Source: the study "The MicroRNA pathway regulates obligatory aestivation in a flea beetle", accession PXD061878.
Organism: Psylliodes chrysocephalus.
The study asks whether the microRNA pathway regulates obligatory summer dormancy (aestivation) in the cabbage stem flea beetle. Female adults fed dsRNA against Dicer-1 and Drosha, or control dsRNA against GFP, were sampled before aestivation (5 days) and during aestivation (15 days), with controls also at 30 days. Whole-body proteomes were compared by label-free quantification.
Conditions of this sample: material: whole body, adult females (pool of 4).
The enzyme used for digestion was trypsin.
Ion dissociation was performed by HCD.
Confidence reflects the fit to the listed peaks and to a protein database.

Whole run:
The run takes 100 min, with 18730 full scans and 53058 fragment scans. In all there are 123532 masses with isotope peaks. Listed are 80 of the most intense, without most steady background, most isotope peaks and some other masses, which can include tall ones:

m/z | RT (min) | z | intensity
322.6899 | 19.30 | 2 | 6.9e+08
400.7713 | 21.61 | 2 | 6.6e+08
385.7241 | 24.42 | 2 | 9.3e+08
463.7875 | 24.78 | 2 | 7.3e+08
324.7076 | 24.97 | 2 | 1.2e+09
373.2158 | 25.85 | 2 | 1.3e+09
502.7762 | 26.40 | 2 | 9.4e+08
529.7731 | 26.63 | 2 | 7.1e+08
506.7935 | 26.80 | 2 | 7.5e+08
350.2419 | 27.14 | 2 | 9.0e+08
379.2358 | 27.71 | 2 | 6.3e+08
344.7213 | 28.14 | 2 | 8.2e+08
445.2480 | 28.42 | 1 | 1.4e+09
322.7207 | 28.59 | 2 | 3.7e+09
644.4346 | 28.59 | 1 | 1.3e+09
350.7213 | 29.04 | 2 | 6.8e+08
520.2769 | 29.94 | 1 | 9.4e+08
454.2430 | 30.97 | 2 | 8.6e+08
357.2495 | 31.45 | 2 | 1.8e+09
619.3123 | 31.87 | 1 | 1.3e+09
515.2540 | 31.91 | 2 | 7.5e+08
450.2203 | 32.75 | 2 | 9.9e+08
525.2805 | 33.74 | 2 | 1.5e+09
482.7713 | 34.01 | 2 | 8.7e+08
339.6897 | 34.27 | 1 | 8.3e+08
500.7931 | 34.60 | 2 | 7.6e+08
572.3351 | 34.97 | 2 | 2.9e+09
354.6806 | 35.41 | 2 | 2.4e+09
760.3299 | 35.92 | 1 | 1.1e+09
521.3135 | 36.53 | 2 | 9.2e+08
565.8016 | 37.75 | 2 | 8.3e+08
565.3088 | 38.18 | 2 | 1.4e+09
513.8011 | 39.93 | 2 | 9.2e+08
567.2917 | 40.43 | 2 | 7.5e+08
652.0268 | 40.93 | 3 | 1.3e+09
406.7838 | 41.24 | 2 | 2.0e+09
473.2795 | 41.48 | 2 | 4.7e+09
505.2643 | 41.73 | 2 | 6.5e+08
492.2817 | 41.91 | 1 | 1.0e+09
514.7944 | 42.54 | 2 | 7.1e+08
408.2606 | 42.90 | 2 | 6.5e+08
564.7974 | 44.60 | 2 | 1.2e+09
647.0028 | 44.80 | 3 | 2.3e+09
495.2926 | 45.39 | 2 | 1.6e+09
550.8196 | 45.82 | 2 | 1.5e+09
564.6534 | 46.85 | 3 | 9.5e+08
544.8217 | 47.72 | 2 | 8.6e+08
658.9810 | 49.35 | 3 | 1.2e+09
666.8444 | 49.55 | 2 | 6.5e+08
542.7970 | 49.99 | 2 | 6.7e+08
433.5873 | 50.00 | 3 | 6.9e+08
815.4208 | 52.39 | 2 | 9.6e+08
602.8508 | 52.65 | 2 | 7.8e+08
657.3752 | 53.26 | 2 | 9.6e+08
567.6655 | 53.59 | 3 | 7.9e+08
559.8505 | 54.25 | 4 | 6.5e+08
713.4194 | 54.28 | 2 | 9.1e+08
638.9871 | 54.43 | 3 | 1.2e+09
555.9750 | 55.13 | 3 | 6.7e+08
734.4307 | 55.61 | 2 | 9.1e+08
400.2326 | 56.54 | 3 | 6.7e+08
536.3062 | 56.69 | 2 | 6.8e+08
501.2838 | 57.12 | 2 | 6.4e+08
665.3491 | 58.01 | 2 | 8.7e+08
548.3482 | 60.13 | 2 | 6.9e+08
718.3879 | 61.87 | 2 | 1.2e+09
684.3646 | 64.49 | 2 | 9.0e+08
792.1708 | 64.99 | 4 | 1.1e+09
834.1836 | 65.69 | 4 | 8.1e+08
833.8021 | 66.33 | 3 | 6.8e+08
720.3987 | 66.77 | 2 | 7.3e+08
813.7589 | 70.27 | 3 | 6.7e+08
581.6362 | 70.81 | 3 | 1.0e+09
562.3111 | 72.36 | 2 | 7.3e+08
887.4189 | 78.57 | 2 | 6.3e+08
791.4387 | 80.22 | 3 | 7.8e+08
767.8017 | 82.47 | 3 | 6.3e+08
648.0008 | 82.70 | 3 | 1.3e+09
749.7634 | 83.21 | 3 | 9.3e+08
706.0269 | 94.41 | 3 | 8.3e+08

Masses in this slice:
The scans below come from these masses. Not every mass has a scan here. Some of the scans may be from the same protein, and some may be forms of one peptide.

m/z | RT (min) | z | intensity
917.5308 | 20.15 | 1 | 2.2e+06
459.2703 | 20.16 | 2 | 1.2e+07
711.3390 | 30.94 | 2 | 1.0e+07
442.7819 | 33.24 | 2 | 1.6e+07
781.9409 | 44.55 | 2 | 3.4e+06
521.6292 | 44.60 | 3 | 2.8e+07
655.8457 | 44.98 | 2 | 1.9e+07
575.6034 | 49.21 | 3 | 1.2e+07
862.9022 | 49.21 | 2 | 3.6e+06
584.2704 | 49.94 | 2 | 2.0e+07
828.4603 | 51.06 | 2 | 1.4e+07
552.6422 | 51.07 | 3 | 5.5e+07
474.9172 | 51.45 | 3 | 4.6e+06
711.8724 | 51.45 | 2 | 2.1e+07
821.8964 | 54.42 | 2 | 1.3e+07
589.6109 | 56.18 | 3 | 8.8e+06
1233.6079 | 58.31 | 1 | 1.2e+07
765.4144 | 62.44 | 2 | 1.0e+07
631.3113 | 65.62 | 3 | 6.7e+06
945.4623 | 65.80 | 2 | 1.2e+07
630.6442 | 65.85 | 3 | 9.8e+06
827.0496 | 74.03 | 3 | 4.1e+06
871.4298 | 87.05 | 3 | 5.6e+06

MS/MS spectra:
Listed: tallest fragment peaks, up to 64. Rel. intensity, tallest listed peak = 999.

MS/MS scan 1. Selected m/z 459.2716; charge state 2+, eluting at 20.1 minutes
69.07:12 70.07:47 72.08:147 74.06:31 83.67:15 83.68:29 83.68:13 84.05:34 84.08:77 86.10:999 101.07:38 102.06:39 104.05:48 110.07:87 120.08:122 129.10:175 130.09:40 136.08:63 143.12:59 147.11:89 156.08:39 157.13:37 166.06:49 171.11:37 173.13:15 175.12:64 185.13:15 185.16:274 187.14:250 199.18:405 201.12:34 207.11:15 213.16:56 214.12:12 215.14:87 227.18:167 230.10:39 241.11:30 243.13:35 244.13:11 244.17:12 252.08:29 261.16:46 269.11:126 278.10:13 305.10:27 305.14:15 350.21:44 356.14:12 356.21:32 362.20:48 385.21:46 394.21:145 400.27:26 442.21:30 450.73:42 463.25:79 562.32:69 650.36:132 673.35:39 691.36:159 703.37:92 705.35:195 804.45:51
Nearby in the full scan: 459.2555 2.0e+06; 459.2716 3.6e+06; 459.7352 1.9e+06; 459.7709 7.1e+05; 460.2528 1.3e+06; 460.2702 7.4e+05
Best match: ILEVTTNK
How sure: 0.90
Peak identities:
69.07 12 ?
70.07 47 ?
72.08 147 immonium V
74.06 31 immonium T
83.67 15 ?
83.68 29 ?
83.68 13 ?
84.05 34 immonium E-H2O
84.08 77 immonium K-NH3
86.10 999 immonium L/I
101.07 38 ?
102.06 39 immonium E
104.05 48 ?
110.07 87 ?
120.08 122 ?
129.10 175 y1-H2O
130.09 40 y1-NH3
136.08 63 ?
143.12 59 ?
147.11 89 y1
156.08 39 ?
157.13 37 ?
166.06 49 ?
171.11 37 ?
173.13 15 VT-CO internal
175.12 64 ?
185.13 15 ?
185.16 274 ?
187.14 250 ?
199.18 405 a2
201.12 34 VT internal
207.11 15 ?
213.16 56 ?
214.12 12 ?
215.14 87 LE-CO internal
227.18 167 b2
230.10 39 ?
241.11 30 ?
243.13 35 LE internal
244.13 11 ?
244.17 12 ?
252.08 29 ?
261.16 46 y2
269.11 126 ?
278.10 13 ?
305.10 27 ?
305.14 15 ?
350.21 44 ?
356.14 12 ?
356.21 32 b3
362.20 48 y3
385.21 46 ?
394.21 145 y7-NH3(2+)
400.27 26 ?
442.21 30 ?
450.73 42 ?
463.25 79 y4
562.32 69 y5
650.36 132 ?
673.35 39 y6-H2O
691.36 159 y6
703.37 92 ?
705.35 195 ?
804.45 51 y7

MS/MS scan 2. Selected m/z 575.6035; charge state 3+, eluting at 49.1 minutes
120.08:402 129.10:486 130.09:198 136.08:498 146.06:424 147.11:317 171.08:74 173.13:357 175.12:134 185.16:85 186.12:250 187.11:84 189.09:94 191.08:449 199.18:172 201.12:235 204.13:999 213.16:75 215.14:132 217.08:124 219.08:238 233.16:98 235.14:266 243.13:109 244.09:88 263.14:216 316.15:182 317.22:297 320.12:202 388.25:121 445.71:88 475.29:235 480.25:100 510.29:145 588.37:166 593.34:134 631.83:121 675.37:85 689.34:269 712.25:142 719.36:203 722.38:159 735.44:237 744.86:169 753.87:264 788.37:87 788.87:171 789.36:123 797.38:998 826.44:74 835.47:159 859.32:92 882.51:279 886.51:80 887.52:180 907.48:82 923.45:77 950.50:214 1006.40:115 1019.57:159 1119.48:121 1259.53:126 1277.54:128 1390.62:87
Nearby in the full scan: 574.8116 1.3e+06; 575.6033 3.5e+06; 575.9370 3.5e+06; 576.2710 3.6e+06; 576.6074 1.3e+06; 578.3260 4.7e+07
Best match: MSEDNEHFFLSAIGK
How sure: 0.99
Peak identities:
120.08 402 immonium F
129.10 486 y1-H2O
130.09 198 y1-NH3
136.08 498 ?
146.06 424 ?
147.11 317 y1
171.08 74 ?
173.13 357 LS-CO internal
175.12 134 ?
185.16 85 ?
186.12 250 y2-H2O
187.11 84 y2-NH3
189.09 94 SE-CO internal
191.08 449 a2
199.18 172 ?
201.12 235 LS internal
204.13 999 y2
213.16 75 ?
215.14 132 ?
217.08 124 SE internal
219.08 238 b2
233.16 98 ?
235.14 266 ?
243.13 109 ?
244.09 88 NE internal
263.14 216 ?
316.15 182 ?
317.22 297 y3
320.12 202 a3
388.25 121 y4
445.71 88 ?
475.29 235 y5
480.25 100 ?
510.29 145 y9(2+)
588.37 166 y6
593.34 134 ?
631.83 121 y11(2+)
675.37 85 ?
689.34 269 y12(2+)
712.25 142 ?
719.36 203 ?
722.38 159 ?
735.44 237 y7
744.86 169 y13-H2O(2+)
753.87 264 y13(2+)
788.37 87 y14-H2O(2+)
788.87 171 y14-NH3(2+)
789.36 123 ?
797.38 998 y14(2+)
826.44 74 ?
835.47 159 ?
859.32 92 ?
882.51 279 y8
886.51 80 ?
887.52 180 ?
907.48 82 ?
923.45 77 ?
950.50 214 ?
1006.40 115 ?
1019.57 159 y9
1119.48 121 ?
1259.53 126 ?
1277.54 128 ?
1390.62 87 ?

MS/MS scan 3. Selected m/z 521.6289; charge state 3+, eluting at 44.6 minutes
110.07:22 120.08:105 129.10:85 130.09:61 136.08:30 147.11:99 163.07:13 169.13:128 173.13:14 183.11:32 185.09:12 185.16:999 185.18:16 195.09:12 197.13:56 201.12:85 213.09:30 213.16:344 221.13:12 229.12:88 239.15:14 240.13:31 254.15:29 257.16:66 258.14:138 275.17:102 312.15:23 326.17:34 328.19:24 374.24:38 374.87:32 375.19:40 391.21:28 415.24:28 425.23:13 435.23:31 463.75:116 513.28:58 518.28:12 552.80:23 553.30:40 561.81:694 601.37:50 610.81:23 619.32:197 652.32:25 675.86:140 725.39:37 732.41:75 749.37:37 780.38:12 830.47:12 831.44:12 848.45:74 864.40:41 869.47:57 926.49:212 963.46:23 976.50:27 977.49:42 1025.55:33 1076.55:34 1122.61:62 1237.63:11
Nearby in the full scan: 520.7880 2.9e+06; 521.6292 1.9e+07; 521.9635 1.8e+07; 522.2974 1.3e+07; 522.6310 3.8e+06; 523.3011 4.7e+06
Best match: LVIDPVGHMNLVQK
How sure: 0.99
Peak identities:
110.07 22 immonium H
120.08 105 ?
129.10 85 y1-H2O
130.09 61 y1-NH3
136.08 30 ?
147.11 99 y1
163.07 13 ?
169.13 128 PV-CO internal
173.13 14 ?
183.11 32 ?
185.09 12 DP-CO internal
185.16 999 a2
185.18 16 ?
195.09 12 GH internal
197.13 56 PV internal
201.12 85 ID-CO internal
213.09 30 DP internal
213.16 344 b2
221.13 12 ?
229.12 88 ID internal
239.15 14 ?
240.13 31 ?
254.15 29 PVG internal
257.16 66 y2-H2O
258.14 138 y2-NH3
275.17 102 y2
312.15 23 DPV internal
326.17 34 IDP internal
328.19 24 VID internal
374.24 38 y3
374.87 32 ?
375.19 40 ?
391.21 28 PVGH internal
415.24 28 ?
425.23 13 ?
435.23 31 y7(2+)
463.75 116 y8(2+)
513.28 58 y9(2+)
518.28 12 ?
552.80 23 ?
553.30 40 ?
561.81 694 y10(2+)
601.37 50 y5
610.81 23 y11-NH3(2+)
619.32 197 y11(2+)
652.32 25 ?
675.86 140 y12(2+)
725.39 37 y13(2+)
732.41 75 y6
749.37 37 ?
780.38 12 ?
830.47 12 ?
831.44 12 ?
848.45 74 ?
864.40 41 ?
869.47 57 y7
926.49 212 y8
963.46 23 ?
976.50 27 ?
977.49 42 ?
1025.55 33 y9
1076.55 34 b10
1122.61 62 y10
1237.63 11 y11

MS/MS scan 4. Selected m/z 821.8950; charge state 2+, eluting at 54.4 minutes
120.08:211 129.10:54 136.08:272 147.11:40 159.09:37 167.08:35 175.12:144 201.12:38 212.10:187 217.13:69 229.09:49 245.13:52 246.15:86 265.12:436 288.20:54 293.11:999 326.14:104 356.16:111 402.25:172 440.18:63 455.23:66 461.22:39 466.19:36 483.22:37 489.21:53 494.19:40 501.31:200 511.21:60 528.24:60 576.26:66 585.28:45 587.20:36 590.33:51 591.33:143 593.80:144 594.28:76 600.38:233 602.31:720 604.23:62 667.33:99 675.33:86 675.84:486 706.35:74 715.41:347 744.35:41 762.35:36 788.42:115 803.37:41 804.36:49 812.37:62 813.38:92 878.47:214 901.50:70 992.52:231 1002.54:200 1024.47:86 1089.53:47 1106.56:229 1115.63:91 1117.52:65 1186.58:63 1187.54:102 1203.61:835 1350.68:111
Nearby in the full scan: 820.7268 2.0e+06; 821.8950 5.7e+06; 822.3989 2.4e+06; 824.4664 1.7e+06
Best match: YEFPNNYDVVNIR
How sure: 0.99
Peak identities:
120.08 211 immonium F
129.10 54 ?
136.08 272 immonium Y
147.11 40 ?
159.09 37 ?
167.08 35 ?
175.12 144 y1
201.12 38 ?
212.10 187 PN internal
217.13 69 FP-CO internal
229.09 49 NN internal
245.13 52 FP internal
246.15 86 ?
265.12 436 a2
288.20 54 y2
293.11 999 b2
326.14 104 PNN internal
356.16 111 ?
402.25 172 y3
440.18 63 b3
455.23 66 ?
461.22 39 ?
466.19 36 ?
483.22 37 ?
489.21 53 PNNY internal
494.19 40 ?
501.31 200 y4
511.21 60 ?
528.24 60 ?
576.26 66 ?
585.28 45 ?
587.20 36 ?
590.33 51 ?
591.33 143 ?
593.80 144 y10-NH3(2+)
594.28 76 ?
600.38 233 y5
602.31 720 y10(2+)
604.23 62 ?
667.33 99 y11-NH3(2+)
675.33 86 ?
675.84 486 y11(2+)
706.35 74 ?
715.41 347 y6
744.35 41 ?
762.35 36 ?
788.42 115 ?
803.37 41 ?
804.36 49 ?
812.37 62 ?
813.38 92 prec-NH3(2+)
878.47 214 y7
901.50 70 ?
992.52 231 y8
1002.54 200 ?
1024.47 86 ?
1089.53 47 y9-NH3
1106.56 229 y9
1115.63 91 ?
1117.52 65 ?
1186.58 63 y10-NH3
1187.54 102 ?
1203.61 835 y10
1350.68 111 y11

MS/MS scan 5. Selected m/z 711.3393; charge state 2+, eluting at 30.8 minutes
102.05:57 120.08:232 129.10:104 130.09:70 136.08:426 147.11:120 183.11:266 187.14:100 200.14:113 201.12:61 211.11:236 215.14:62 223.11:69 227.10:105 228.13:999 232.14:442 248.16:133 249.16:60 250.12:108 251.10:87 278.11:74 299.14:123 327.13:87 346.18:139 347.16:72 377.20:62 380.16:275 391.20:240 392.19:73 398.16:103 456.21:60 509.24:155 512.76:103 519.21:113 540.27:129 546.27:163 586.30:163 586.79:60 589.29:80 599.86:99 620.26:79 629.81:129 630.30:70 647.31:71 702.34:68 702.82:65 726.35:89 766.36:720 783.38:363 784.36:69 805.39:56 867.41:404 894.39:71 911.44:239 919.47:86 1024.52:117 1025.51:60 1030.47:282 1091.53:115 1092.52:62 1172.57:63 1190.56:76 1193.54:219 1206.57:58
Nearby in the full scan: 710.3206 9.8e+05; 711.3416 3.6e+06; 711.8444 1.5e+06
Best match: YSFLQGHEIDGR
How sure: 0.90
Peak identities:
102.05 57 immonium E
120.08 232 immonium F
129.10 104 ?
130.09 70 ?
136.08 426 immonium Y
147.11 120 ?
183.11 266 ?
187.14 100 ?
200.14 113 ?
201.12 61 ?
211.11 236 ?
215.14 62 ?
223.11 69 a2
227.10 105 ?
228.13 999 ?
232.14 442 y2
248.16 133 ?
249.16 60 ?
250.12 108 ?
251.10 87 b2
278.11 74 ?
299.14 123 ?
327.13 87 ?
346.18 139 ?
347.16 72 y3
377.20 62 ?
380.16 275 b3-H2O
391.20 240 ?
392.19 73 y7(2+)
398.16 103 b3
456.21 60 y8(2+)
509.24 155 ?
512.76 103 y9(2+)
519.21 113 ?
540.27 129 ?
546.27 163 ?
586.30 163 y10(2+)
586.79 60 ?
589.29 80 y5
599.86 99 ?
620.26 79 ?
629.81 129 y11(2+)
630.30 70 ?
647.31 71 ?
702.34 68 prec-H2O(2+)
702.82 65 prec-NH3(2+)
726.35 89 y6
766.36 720 y7-NH3
783.38 363 y7
784.36 69 ?
805.39 56 ?
867.41 404 ?
894.39 71 y8-NH3
911.44 239 y8
919.47 86 ?
1024.52 117 y9
1025.51 60 ?
1030.47 282 ?
1091.53 115 ?
1092.52 62 ?
1172.57 63 ?
1190.56 76 b10
1193.54 219 ?
1206.57 58 ?

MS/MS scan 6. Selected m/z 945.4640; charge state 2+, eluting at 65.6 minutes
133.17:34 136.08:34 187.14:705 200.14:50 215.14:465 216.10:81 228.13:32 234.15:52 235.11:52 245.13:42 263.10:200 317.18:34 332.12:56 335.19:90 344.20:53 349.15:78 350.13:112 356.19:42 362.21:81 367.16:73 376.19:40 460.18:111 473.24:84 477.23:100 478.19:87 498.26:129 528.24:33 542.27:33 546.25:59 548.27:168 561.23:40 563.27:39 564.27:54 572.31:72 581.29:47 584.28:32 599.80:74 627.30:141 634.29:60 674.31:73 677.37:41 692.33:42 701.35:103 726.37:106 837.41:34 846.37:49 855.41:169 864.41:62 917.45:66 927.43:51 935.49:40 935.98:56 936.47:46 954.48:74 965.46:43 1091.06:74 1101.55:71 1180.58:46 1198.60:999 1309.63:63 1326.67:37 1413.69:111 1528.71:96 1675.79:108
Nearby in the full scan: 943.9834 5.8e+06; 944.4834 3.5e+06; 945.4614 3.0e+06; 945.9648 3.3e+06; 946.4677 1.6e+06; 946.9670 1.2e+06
Best match: TIFDSQPFVEVEYTSK
How sure: 0.99
Peak identities:
133.17 34 ?
136.08 34 immonium Y
187.14 705 a2
200.14 50 ?
215.14 465 b2
216.10 81 SQ internal
228.13 32 ?
234.15 52 y2
235.11 52 FD-CO internal
245.13 42 PF internal
263.10 200 FD internal
317.18 34 y3-H2O
332.12 56 FDS-H2O internal
335.19 90 y3
344.20 53 b3-H2O
349.15 78 ?
350.13 112 FDS internal
356.19 42 ?
362.21 81 b3
367.16 73 ?
376.19 40 IFD internal
460.18 111 ?
473.24 84 PFVE internal
477.23 100 b4
478.19 87 ?
498.26 129 y4
528.24 33 ?
542.27 33 y9-H2O(2+)
546.25 59 b5-H2O
548.27 168 ?
561.23 40 ?
563.27 39 ?
564.27 54 b5
572.31 72 PFVEV internal
581.29 47 ?
584.28 32 ?
599.80 74 y10(2+)
627.30 141 y5
634.29 60 ?
674.31 73 b6-H2O
677.37 41 ?
692.33 42 b6
701.35 103 PFVEVE internal
726.37 106 y6
837.41 34 ?
846.37 49 ?
855.41 169 y7
864.41 62 ?
917.45 66 ?
927.43 51 ?
935.49 40 ?
935.98 56 ?
936.47 46 ?
954.48 74 y8
965.46 43 ?
1091.06 74 ?
1101.55 71 y9
1180.58 46 y10-H2O
1198.60 999 y10
1309.63 63 y11-NH3
1326.67 37 y11
1413.69 111 y12
1528.71 96 y13
1675.79 108 y14

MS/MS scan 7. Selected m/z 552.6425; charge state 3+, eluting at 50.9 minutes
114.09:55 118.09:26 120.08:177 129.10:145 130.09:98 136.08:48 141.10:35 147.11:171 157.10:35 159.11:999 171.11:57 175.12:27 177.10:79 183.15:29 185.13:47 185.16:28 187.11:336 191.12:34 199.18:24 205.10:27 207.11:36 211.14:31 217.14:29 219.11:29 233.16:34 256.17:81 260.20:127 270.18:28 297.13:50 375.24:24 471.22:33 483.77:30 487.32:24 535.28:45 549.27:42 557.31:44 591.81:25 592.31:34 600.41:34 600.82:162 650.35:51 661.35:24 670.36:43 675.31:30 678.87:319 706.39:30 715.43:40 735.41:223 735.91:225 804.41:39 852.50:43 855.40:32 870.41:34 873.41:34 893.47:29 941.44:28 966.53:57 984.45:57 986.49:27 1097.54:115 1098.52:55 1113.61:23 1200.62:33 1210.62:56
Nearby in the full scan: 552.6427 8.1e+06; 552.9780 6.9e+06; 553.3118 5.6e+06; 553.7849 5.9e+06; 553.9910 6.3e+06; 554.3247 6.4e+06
Best match: SVIGVSFNHDLNIIK
How sure: 0.99
Peak identities:
114.09 55 ?
118.09 26 ?
120.08 177 immonium F
129.10 145 y1-H2O
130.09 98 y1-NH3
136.08 48 ?
141.10 35 ?
147.11 171 y1
157.10 35 GV internal
159.11 999 a2
171.11 57 IG internal
175.12 27 ?
177.10 79 ?
183.15 29 ?
185.13 47 ?
185.16 28 ?
187.11 336 b2
191.12 34 ?
199.18 24 ?
205.10 27 ?
207.11 36 ?
211.14 31 ?
217.14 29 ?
219.11 29 ?
233.16 34 ?
256.17 81 ?
260.20 127 y2
270.18 28 VIG internal
297.13 50 ?
375.24 24 ?
471.22 33 ?
483.77 30 y8(2+)
487.32 24 y4
535.28 45 ?
549.27 42 ?
557.31 44 y9(2+)
591.81 25 y10-H2O(2+)
592.31 34 y10-NH3(2+)
600.41 34 y5
600.82 162 y10(2+)
650.35 51 y11(2+)
661.35 24 ?
670.36 43 y12-NH3(2+)
675.31 30 ?
678.87 319 y12(2+)
706.39 30 ?
715.43 40 y6
735.41 223 y13(2+)
735.91 225 y13(2+) M+1
804.41 39 ?
852.50 43 y7
855.40 32 ?
870.41 34 ?
873.41 34 ?
893.47 29 ?
941.44 28 ?
966.53 57 y8
984.45 57 ?
986.49 27 ?
1097.54 115 ?
1098.52 55 ?
1113.61 23 y9
1200.62 33 ?
1210.62 56 ?

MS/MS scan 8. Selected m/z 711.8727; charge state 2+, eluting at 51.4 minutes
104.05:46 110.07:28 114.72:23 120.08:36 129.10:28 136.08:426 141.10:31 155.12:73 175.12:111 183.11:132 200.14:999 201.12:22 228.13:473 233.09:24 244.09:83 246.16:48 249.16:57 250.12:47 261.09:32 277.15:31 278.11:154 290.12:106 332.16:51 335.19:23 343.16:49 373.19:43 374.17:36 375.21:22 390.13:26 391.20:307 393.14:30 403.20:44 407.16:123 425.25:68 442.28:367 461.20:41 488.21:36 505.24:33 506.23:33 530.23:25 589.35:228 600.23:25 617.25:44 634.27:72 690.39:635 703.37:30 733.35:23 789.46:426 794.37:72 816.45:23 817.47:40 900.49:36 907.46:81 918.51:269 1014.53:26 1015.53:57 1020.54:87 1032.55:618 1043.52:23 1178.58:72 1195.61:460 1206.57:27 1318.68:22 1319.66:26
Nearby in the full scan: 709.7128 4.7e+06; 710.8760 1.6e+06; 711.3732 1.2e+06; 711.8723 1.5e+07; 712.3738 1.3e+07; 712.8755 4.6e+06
Best match: NLYNEVTFPVAR
How sure: 0.99
Peak identities:
104.05 46 ?
110.07 28 ?
114.72 23 ?
120.08 36 immonium F
129.10 28 ?
136.08 426 immonium Y
141.10 31 ?
155.12 73 ?
175.12 111 y1
183.11 132 VT-H2O internal
200.14 999 a2
201.12 22 VT internal
228.13 473 b2
233.09 24 ?
244.09 83 NE internal
246.16 48 y2
249.16 57 LY-CO internal
250.12 47 YN-CO internal
261.09 32 ?
277.15 31 LY internal
278.11 154 YN internal
290.12 106 ?
332.16 51 ?
335.19 23 ?
343.16 49 NEV internal
373.19 43 b3-H2O
374.17 36 b3-NH3
375.21 22 ?
390.13 26 ?
391.20 307 b3
393.14 30 ?
403.20 44 ?
407.16 123 YNE internal
425.25 68 y4-NH3
442.28 367 y4
461.20 41 ?
488.21 36 b4-NH3
505.24 33 b4
506.23 33 YNEV internal
530.23 25 ?
589.35 228 y5
600.23 25 ?
617.25 44 b5-NH3
634.27 72 ?
690.39 635 y6
703.37 30 ?
733.35 23 b6
789.46 426 y7
794.37 72 ?
816.45 23 ?
817.47 40 ?
900.49 36 y8-H2O
907.46 81 ?
918.51 269 y8
1014.53 26 y9-H2O
1015.53 57 y9-NH3
1020.54 87 ?
1032.55 618 y9
1043.52 23 ?
1178.58 72 y10-NH3
1195.61 460 y10
1206.57 27 ?
1318.68 22 ?
1319.66 26 ?

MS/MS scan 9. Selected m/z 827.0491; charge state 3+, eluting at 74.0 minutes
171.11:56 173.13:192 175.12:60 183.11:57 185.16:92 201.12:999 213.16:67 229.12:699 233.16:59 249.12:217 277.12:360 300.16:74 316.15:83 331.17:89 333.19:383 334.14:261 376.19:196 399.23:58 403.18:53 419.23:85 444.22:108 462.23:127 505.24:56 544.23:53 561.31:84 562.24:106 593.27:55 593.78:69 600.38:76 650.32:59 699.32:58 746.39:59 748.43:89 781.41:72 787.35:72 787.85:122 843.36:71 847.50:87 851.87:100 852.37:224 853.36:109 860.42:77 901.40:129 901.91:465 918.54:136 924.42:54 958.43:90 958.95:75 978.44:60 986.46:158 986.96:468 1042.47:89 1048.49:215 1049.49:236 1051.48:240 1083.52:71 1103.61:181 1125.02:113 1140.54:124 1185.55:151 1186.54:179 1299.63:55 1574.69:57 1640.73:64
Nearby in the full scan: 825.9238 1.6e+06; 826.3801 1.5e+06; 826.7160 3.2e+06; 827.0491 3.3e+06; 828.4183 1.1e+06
Best match: DLFEGIVEC[+57.0215]DIHGMNGQVEWK picked at isotope +3
How sure: 0.80
Other possibilities: DLFEGIVEC[+57.0215]DIHGMN[+0.9840]GQVEWK picked at isotope +2, probability 0.20
Deamidation and a 13C precursor both add about 1 Da.
Peak identities for the leading candidate:
171.11 56 GI internal
173.13 192 ?
175.12 60 ?
183.11 57 ?
185.16 92 IV-CO internal
201.12 999 a2
213.16 67 IV internal
229.12 699 b2
233.16 59 ?
249.12 217 FE-CO internal
277.12 360 FE internal
300.16 74 EGI internal
316.15 83 ?
331.17 89 ?
333.19 383 y2
334.14 261 FEG internal
376.19 196 b3
399.23 58 EGIV internal
403.18 53 ?
419.23 85 ?
444.22 108 y3-H2O
462.23 127 y3
505.24 56 b4
544.23 53 ?
561.31 84 y4
562.24 106 b5
593.27 55 y10(2+)
593.78 69 y10(2+) M+1
600.38 76 ?
650.32 59 ?
699.32 58 ?
746.39 59 y6
748.43 89 ?
781.41 72 ?
787.35 72 y13(2+)
787.85 122 y13(2+) M+1
843.36 71 y14-NH3(2+)
847.50 87 ?
851.87 100 y14(2+)
852.37 224 y14(2+) M+1
853.36 109 ?
860.42 77 y7
901.40 129 y15(2+)
901.91 465 y15(2+) M+1
918.54 136 ?
924.42 54 ?
958.43 90 b17(2+)
958.95 75 ?
978.44 60 ?
986.46 158 y17(2+)
986.96 468 y17(2+) M+1
1042.47 89 y18-NH3(2+)
1048.49 215 y9
1049.49 236 y9 M+1
1051.48 240 ?
1083.52 71 ?
1103.61 181 ?
1125.02 113 ?
1140.54 124 ?
1185.55 151 y10
1186.54 179 ?
1299.63 55 ?
1574.69 57 ?
1640.73 64 ?

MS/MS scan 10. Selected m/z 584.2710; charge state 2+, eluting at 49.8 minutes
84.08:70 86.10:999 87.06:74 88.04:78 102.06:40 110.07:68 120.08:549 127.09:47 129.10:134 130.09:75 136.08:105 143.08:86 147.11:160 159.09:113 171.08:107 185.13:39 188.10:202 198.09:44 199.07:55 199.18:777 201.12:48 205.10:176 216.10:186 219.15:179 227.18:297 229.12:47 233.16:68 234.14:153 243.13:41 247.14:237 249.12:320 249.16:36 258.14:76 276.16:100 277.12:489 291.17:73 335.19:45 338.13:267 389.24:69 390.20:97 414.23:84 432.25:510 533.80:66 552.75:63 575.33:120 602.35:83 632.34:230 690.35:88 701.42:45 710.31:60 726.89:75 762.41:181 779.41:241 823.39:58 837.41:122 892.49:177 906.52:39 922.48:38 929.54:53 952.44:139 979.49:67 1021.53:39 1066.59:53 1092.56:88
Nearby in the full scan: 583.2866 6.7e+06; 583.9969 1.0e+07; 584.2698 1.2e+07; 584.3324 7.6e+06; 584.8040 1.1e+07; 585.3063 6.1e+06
Best match: NTDFDWLEK
How sure: 0.99
Peak identities:
84.08 70 immonium K-NH3
86.10 999 immonium L/I
87.06 74 a1
88.04 78 immonium D
102.06 40 immonium E
110.07 68 ?
120.08 549 immonium F
127.09 47 ?
129.10 134 y1-H2O
130.09 75 y1-NH3
136.08 105 ?
143.08 86 ?
147.11 160 y1
159.09 113 immonium W
171.08 107 ?
185.13 39 ?
188.10 202 a2
198.09 44 b2-H2O
199.07 55 b2-NH3
199.18 777 ?
201.12 48 ?
205.10 176 ?
216.10 186 b2
219.15 179 ?
227.18 297 ?
229.12 47 ?
233.16 68 ?
234.14 153 ?
243.13 41 ?
247.14 237 ?
249.12 320 ?
249.16 36 ?
258.14 76 y2-H2O
276.16 100 y2
277.12 489 ?
291.17 73 ?
335.19 45 ?
338.13 267 ?
389.24 69 y3
390.20 97 ?
414.23 84 ?
432.25 510 ?
533.80 66 ?
552.75 63 ?
575.33 120 ?
602.35 83 ?
632.34 230 ?
690.35 88 y5
701.42 45 ?
710.31 60 ?
726.89 75 ?
762.41 181 ?
779.41 241 ?
823.39 58 ?
837.41 122 y6
892.49 177 ?
906.52 39 ?
922.48 38 ?
929.54 53 ?
952.44 139 y7
979.49 67 ?
1021.53 39 ?
1066.59 53 ?
1092.56 88 ?

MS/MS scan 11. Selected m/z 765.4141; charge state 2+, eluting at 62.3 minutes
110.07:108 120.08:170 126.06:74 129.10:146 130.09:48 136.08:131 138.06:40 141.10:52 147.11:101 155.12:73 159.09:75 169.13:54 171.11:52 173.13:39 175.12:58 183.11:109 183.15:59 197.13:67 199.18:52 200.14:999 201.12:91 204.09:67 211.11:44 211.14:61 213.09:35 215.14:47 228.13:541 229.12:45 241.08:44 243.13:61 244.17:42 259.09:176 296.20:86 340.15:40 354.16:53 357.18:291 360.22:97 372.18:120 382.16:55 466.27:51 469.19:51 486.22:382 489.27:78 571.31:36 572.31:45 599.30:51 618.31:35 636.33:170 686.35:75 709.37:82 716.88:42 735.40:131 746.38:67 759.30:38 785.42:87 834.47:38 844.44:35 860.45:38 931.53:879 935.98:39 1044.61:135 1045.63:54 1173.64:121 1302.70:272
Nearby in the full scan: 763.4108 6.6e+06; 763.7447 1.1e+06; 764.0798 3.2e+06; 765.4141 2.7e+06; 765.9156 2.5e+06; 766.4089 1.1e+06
Best match: NIEELPVVFENVK
How sure: 0.99
Peak identities:
110.07 108 ?
120.08 170 immonium F
126.06 74 ?
129.10 146 y1-H2O
130.09 48 y1-NH3
136.08 131 ?
138.06 40 ?
141.10 52 ?
147.11 101 y1
155.12 73 ?
159.09 75 ?
169.13 54 PV-CO internal
171.11 52 ?
173.13 39 ?
175.12 58 ?
183.11 109 ?
183.15 59 LP-CO internal
197.13 67 PV internal
199.18 52 ?
200.14 999 a2
201.12 91 ?
204.09 67 ?
211.11 44 b2-NH3
211.14 61 LP internal
213.09 35 ?
215.14 47 IE-CO internal
228.13 541 b2
229.12 45 ?
241.08 44 EE-H2O internal
243.13 61 IE internal
244.17 42 ?
259.09 176 EE internal
296.20 86 PVV internal
340.15 40 b3-NH3
354.16 53 IEE-H2O internal
357.18 291 b3
360.22 97 y3
372.18 120 IEE internal
382.16 55 ?
466.27 51 y8(2+)
469.19 51 b4-NH3
486.22 382 b4
489.27 78 y4
571.31 36 a5
572.31 45 ?
599.30 51 b5
618.31 35 ?
636.33 170 y5
686.35 75 PVVFEN internal
709.37 82 ?
716.88 42 ?
735.40 131 y6
746.38 67 ?
759.30 38 ?
785.42 87 ?
834.47 38 y7
844.44 35 ?
860.45 38 ?
931.53 879 y8
935.98 39 ?
1044.61 135 y9
1045.63 54 ?
1173.64 121 y10
1302.70 272 y11

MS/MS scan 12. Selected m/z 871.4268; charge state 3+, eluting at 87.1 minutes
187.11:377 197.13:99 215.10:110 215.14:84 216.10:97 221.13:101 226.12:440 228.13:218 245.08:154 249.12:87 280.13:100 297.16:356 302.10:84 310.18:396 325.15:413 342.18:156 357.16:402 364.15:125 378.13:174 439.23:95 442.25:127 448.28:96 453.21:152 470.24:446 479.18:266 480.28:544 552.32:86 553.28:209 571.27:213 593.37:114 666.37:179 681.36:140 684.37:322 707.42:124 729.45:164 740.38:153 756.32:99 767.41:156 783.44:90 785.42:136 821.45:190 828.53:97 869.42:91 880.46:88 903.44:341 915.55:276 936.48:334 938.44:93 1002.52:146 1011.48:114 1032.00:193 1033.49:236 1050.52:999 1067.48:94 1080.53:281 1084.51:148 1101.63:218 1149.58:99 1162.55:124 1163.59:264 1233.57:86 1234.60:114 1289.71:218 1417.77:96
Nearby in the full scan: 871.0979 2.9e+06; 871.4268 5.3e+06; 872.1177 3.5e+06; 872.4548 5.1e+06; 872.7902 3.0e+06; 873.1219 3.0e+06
Best match: [-17.0265]-QNVQPPPFLETNDFVYYETSIK
How sure: 0.90
Peak identities:
187.11 377 ?
197.13 99 ?
215.10 110 ?
215.14 84 ?
216.10 97 ?
221.13 101 ?
226.12 440 ?
228.13 218 ?
245.08 154 ?
249.12 87 ?
280.13 100 ?
297.16 356 a3
302.10 84 ?
310.18 396 ?
325.15 413 b3
342.18 156 ?
357.16 402 ?
364.15 125 ?
378.13 174 ?
439.23 95 ?
442.25 127 ?
448.28 96 y4
453.21 152 b4
470.24 446 ?
479.18 266 ?
480.28 544 ?
552.32 86 ?
553.28 209 ?
571.27 213 ?
593.37 114 ?
666.37 179 ?
681.36 140 ?
684.37 322 ?
707.42 124 ?
729.45 164 ?
740.38 153 y6
756.32 99 ?
767.41 156 ?
783.44 90 ?
785.42 136 ?
821.45 190 ?
828.53 97 ?
869.42 91 ?
880.46 88 ?
903.44 341 y7
915.55 276 ?
936.48 334 ?
938.44 93 ?
1002.52 146 y8
1011.48 114 ?
1032.00 193 y17(2+)
1033.49 236 ?
1050.52 999 ?
1067.48 94 ?
1080.53 281 y18(2+)
1084.51 148 ?
1101.63 218 ?
1149.58 99 y9
1162.55 124 ?
1163.59 264 ?
1233.57 86 ?
1234.60 114 b11
1289.71 218 ?
1417.77 96 ?

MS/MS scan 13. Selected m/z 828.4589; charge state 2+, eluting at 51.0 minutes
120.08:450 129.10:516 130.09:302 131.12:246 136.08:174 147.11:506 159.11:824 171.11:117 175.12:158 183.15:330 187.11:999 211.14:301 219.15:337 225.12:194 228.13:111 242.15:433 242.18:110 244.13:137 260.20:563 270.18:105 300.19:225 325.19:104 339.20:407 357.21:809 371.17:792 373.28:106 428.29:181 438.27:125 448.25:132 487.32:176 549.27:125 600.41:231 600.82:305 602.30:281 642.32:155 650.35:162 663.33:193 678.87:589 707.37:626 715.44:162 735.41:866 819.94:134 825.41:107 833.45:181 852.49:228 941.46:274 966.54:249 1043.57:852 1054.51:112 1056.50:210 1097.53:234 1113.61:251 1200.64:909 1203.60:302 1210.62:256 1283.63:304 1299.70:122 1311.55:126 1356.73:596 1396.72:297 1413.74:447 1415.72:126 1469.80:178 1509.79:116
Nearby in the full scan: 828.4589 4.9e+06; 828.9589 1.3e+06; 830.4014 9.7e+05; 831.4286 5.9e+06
The same neutral mass as scan 7, in a different charge state and at about the same time. Shared peaks include that scan's y6, y7, y8, y9, y10(2+), y11(2+), y12(2+) and y13(2+).
Best match: SVIGVSFNHDLNIIK
How sure: 0.99
Peak identities:
120.08 450 immonium F
129.10 516 y1-H2O
130.09 302 y1-NH3
131.12 246 ?
136.08 174 ?
147.11 506 y1
159.11 824 a2
171.11 117 IG internal
175.12 158 ?
183.15 330 ?
187.11 999 b2
211.14 301 ?
219.15 337 ?
225.12 194 ?
228.13 111 LN internal
242.15 433 ?
242.18 110 y2-H2O
244.13 137 GVS internal
260.20 563 y2
270.18 105 VIG internal
300.19 225 b3
325.19 104 ?
339.20 407 b4-H2O
357.21 809 b4
371.17 792 ?
373.28 106 y3
428.29 181 ?
438.27 125 b5-H2O
448.25 132 ?
487.32 176 y4
549.27 125 ?
600.41 231 y5
600.82 305 y10(2+)
602.30 281 ?
642.32 155 b12(2+)
650.35 162 y11(2+)
663.33 193 ?
678.87 589 y12(2+)
707.37 626 ?
715.44 162 y6
735.41 866 y13(2+)
819.94 134 prec-NH3(2+)
825.41 107 ?
833.45 181 ?
852.49 228 y7
941.46 274 ?
966.54 249 y8
1043.57 852 ?
1054.51 112 ?
1056.50 210 b10
1097.53 234 ?
1113.61 251 y9
1200.64 909 y10
1203.60 302 ?
1210.62 256 ?
1283.63 304 b12
1299.70 122 y11
1311.55 126 ?
1356.73 596 y12
1396.72 297 b13
1413.74 447 ?
1415.72 126 ?
1469.80 178 y13
1509.79 116 ?

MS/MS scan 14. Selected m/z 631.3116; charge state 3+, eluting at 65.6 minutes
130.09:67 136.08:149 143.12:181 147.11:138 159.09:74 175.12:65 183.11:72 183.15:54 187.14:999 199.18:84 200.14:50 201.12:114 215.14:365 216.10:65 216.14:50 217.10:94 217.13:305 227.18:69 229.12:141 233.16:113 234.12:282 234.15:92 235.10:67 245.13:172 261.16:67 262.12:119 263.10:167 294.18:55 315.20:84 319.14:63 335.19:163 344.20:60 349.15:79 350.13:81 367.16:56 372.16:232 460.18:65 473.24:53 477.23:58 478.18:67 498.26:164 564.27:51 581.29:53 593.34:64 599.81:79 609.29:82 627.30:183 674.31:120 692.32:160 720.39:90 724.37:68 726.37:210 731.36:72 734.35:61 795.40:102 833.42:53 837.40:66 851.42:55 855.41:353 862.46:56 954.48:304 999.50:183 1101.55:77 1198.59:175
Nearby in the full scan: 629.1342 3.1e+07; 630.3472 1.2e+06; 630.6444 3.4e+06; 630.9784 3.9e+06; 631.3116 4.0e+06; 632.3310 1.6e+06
Best match: TIFDSQPFVEVEYTSK picked at isotope +2
How sure: 0.99
Peak identities:
130.09 67 y1-NH3
136.08 149 immonium Y
143.12 181 ?
147.11 138 y1
159.09 74 ?
175.12 65 ?
183.11 72 ?
183.15 54 ?
187.14 999 a2
199.18 84 ?
200.14 50 ?
201.12 114 VE-CO internal
215.14 365 b2
216.10 65 SQ internal
216.14 50 ?
217.10 94 ?
217.13 305 PF-CO internal
227.18 69 ?
229.12 141 VE internal
233.16 113 ?
234.12 282 ?
234.15 92 y2
235.10 67 ?
245.13 172 PF internal
261.16 67 ?
262.12 119 ?
263.10 167 FD internal
294.18 55 ?
315.20 84 ?
319.14 63 ?
335.19 163 y3
344.20 60 b3-H2O
349.15 79 ?
350.13 81 FDS internal
367.16 56 ?
372.16 232 ?
460.18 65 ?
473.24 53 PFVE internal
477.23 58 b4
478.18 67 ?
498.26 164 y4
564.27 51 b5
581.29 53 ?
593.34 64 ?
599.81 79 y10(2+)
609.29 82 y5-H2O
627.30 183 y5
674.31 120 b6-H2O
692.32 160 b6
720.39 90 ?
724.37 68 ?
726.37 210 y6
731.36 72 ?
734.35 61 ?
795.40 102 ?
833.42 53 ?
837.40 66 y7-H2O
851.42 55 ?
855.41 353 y7
862.46 56 ?
954.48 304 y8
999.50 183 ?
1101.55 77 y9
1198.59 175 y10

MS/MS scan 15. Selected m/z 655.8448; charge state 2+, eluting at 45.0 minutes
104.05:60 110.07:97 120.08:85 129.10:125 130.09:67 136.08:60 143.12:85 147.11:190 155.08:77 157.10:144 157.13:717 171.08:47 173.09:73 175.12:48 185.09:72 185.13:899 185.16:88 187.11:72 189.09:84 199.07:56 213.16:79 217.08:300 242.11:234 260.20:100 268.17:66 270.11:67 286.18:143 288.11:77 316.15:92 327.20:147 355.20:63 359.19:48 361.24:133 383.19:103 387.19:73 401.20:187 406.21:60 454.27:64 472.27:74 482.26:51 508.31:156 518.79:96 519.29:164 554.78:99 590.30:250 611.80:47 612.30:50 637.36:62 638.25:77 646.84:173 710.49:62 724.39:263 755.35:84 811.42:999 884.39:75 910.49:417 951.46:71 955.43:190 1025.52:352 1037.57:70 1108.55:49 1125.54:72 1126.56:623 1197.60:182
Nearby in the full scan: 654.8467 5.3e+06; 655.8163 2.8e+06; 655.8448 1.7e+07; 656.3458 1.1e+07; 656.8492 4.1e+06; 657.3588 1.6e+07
Best match: LATDVSSEFTLK
How sure: 0.99
Peak identities:
104.05 60 ?
110.07 97 ?
120.08 85 immonium F
129.10 125 y1-H2O
130.09 67 y1-NH3
136.08 60 ?
143.12 85 ?
147.11 190 y1
155.08 77 AT-H2O internal
157.10 144 ?
157.13 717 a2
171.08 47 ?
173.09 73 AT internal
175.12 48 ?
185.09 72 ?
185.13 899 b2
185.16 88 ?
187.11 72 VS internal
189.09 84 TD-CO internal
199.07 56 TD-H2O internal
213.16 79 ?
217.08 300 TD internal
242.11 234 ?
260.20 100 y2
268.17 66 b3-H2O
270.11 67 ?
286.18 143 b3
288.11 77 ?
316.15 92 TDV internal
327.20 147 ?
355.20 63 ?
359.19 48 ?
361.24 133 y3
383.19 103 b4-H2O
387.19 73 ATDV internal
401.20 187 b4
406.21 60 y7(2+)
454.27 64 ?
472.27 74 ?
482.26 51 b5-H2O
508.31 156 y4
518.79 96 ?
519.29 164 ?
554.78 99 y10-H2O(2+)
590.30 250 y11-H2O(2+)
611.80 47 ?
612.30 50 ?
637.36 62 y5
638.25 77 ?
646.84 173 prec-H2O(2+)
710.49 62 ?
724.39 263 y6
755.35 84 ?
811.42 999 y7
884.39 75 ?
910.49 417 y8
951.46 71 ?
955.43 190 ?
1025.52 352 y9
1037.57 70 ?
1108.55 49 y10-H2O
1125.54 72 ?
1126.56 623 y10
1197.60 182 y11

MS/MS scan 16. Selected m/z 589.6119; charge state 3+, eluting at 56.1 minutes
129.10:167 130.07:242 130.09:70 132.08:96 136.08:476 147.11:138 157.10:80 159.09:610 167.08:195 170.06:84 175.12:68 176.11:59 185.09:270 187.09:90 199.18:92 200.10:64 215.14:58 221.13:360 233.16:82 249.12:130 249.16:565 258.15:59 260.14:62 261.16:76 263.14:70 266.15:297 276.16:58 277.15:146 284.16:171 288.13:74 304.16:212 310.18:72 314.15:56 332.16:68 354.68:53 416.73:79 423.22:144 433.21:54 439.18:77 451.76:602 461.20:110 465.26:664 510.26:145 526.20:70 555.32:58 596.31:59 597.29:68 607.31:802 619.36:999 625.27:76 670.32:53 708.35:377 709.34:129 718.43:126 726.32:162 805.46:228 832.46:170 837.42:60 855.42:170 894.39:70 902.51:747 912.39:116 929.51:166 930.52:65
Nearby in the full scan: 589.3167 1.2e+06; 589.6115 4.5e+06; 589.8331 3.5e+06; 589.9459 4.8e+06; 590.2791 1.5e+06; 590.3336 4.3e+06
Best match: WDHSVTWFTPSFEK
How sure: 0.99
Peak identities:
129.10 167 y1-H2O
130.07 242 ?
130.09 70 y1-NH3
132.08 96 ?
136.08 476 ?
147.11 138 y1
157.10 80 ?
159.09 610 immonium W
167.08 195 ?
170.06 84 ?
175.12 68 ?
176.11 59 ?
185.09 270 ?
187.09 90 ?
199.18 92 ?
200.10 64 ?
215.14 58 ?
221.13 360 ?
233.16 82 ?
249.12 130 ?
249.16 565 ?
258.15 59 y2-H2O
260.14 62 ?
261.16 76 ?
263.14 70 ?
266.15 297 ?
276.16 58 y2
277.15 146 ?
284.16 171 ?
288.13 74 ?
304.16 212 y5(2+)
310.18 72 ?
314.15 56 PSF-H2O internal
332.16 68 PSF internal
354.68 53 y6(2+)
416.73 79 ?
423.22 144 y3
433.21 54 FTPS internal
439.18 77 b3
451.76 602 ?
461.20 110 PSFE internal
465.26 664 ?
510.26 145 y4
526.20 70 b4
555.32 58 ?
596.31 59 ?
597.29 68 ?
607.31 802 y5
619.36 999 ?
625.27 76 b5
670.32 53 ?
708.35 377 y6
709.34 129 ?
718.43 126 ?
726.32 162 b6
805.46 228 ?
832.46 170 ?
837.42 60 y7-H2O
855.42 170 y7
894.39 70 b7-H2O
902.51 747 ?
912.39 116 b7
929.51 166 ?
930.52 65 ?

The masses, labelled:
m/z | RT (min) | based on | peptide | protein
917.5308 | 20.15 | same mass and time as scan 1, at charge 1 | ILEVTTNK | Fatty acid synthase (A0A9P0G9W7)
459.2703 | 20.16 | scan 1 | ILEVTTNK | Fatty acid synthase (A0A9P0G9W7)
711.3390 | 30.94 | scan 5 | YSFLQGHEIDGR | Fatty acid synthase (A0A9P0G9W7)
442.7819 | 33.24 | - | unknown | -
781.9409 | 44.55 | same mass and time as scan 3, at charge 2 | LVIDPVGHMNLVQK | Fatty acid synthase (A0A9P0G9W7)
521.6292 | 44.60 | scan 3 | LVIDPVGHMNLVQK | Fatty acid synthase (A0A9P0G9W7)
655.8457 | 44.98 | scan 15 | LATDVSSEFTLK | Fatty acid synthase (A0A9P0G9W7)
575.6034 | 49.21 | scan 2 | MSEDNEHFFLSAIGK | Fatty acid synthase (A0A9P0G9W7)
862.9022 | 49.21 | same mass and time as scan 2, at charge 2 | MSEDNEHFFLSAIGK | Fatty acid synthase (A0A9P0G9W7)
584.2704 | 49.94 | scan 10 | NTDFDWLEK | Fatty acid synthase (A0A9P0G9W7)
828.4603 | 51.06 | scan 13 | SVIGVSFNHDLNIIK | Fatty acid synthase (A0A9P0G9W7)
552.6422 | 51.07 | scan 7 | SVIGVSFNHDLNIIK | Fatty acid synthase (A0A9P0G9W7)
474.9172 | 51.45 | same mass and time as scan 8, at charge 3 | NLYNEVTFPVAR | Fatty acid synthase (A0A9P0G9W7)
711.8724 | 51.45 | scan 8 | NLYNEVTFPVAR | Fatty acid synthase (A0A9P0G9W7)
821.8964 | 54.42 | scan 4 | YEFPNNYDVVNIR | Fatty acid synthase (A0A9P0G9W7)
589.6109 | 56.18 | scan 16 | WDHSVTWFTPSFEK | Fatty acid synthase (A0A9P0G9W7)
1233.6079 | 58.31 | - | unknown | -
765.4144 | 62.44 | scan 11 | NIEELPVVFENVK | Fatty acid synthase (A0A9P0G9W7)
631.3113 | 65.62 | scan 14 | TIFDSQPFVEVEYTSK picked at isotope +2 | Fatty acid synthase (A0A9P0G9W7)
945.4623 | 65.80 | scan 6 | TIFDSQPFVEVEYTSK | Fatty acid synthase (A0A9P0G9W7)
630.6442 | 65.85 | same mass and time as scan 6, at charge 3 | TIFDSQPFVEVEYTSK | Fatty acid synthase (A0A9P0G9W7)
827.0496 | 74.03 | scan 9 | DLFEGIVEC[+57.0215]DIHGMNGQVEWK picked at isotope +3 (uncertain) | Fatty acid synthase (A0A9P0G9W7)
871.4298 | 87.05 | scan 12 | [-17.0265]-QNVQPPPFLETNDFVYYETSIK | Fatty acid synthase (A0A9P0G9W7)

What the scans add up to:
- Scans 1, 2, 3, 4, 5, 6, 7, 8, 9, 10, 11, 12, 13, 14, 15 and 16: 14 peptides of Fatty acid synthase (PSYICH_LOCUS3221, A0A9P0G9W7). These scans cover residues 787-801, 813-824, 835-848, 865-876, 899-911, 953-964, 995-1015, 1047-1060, 1062-1076, 1094-1115, 1144-1151, 1162-1177 and 1248-1269 of its 2318 residues.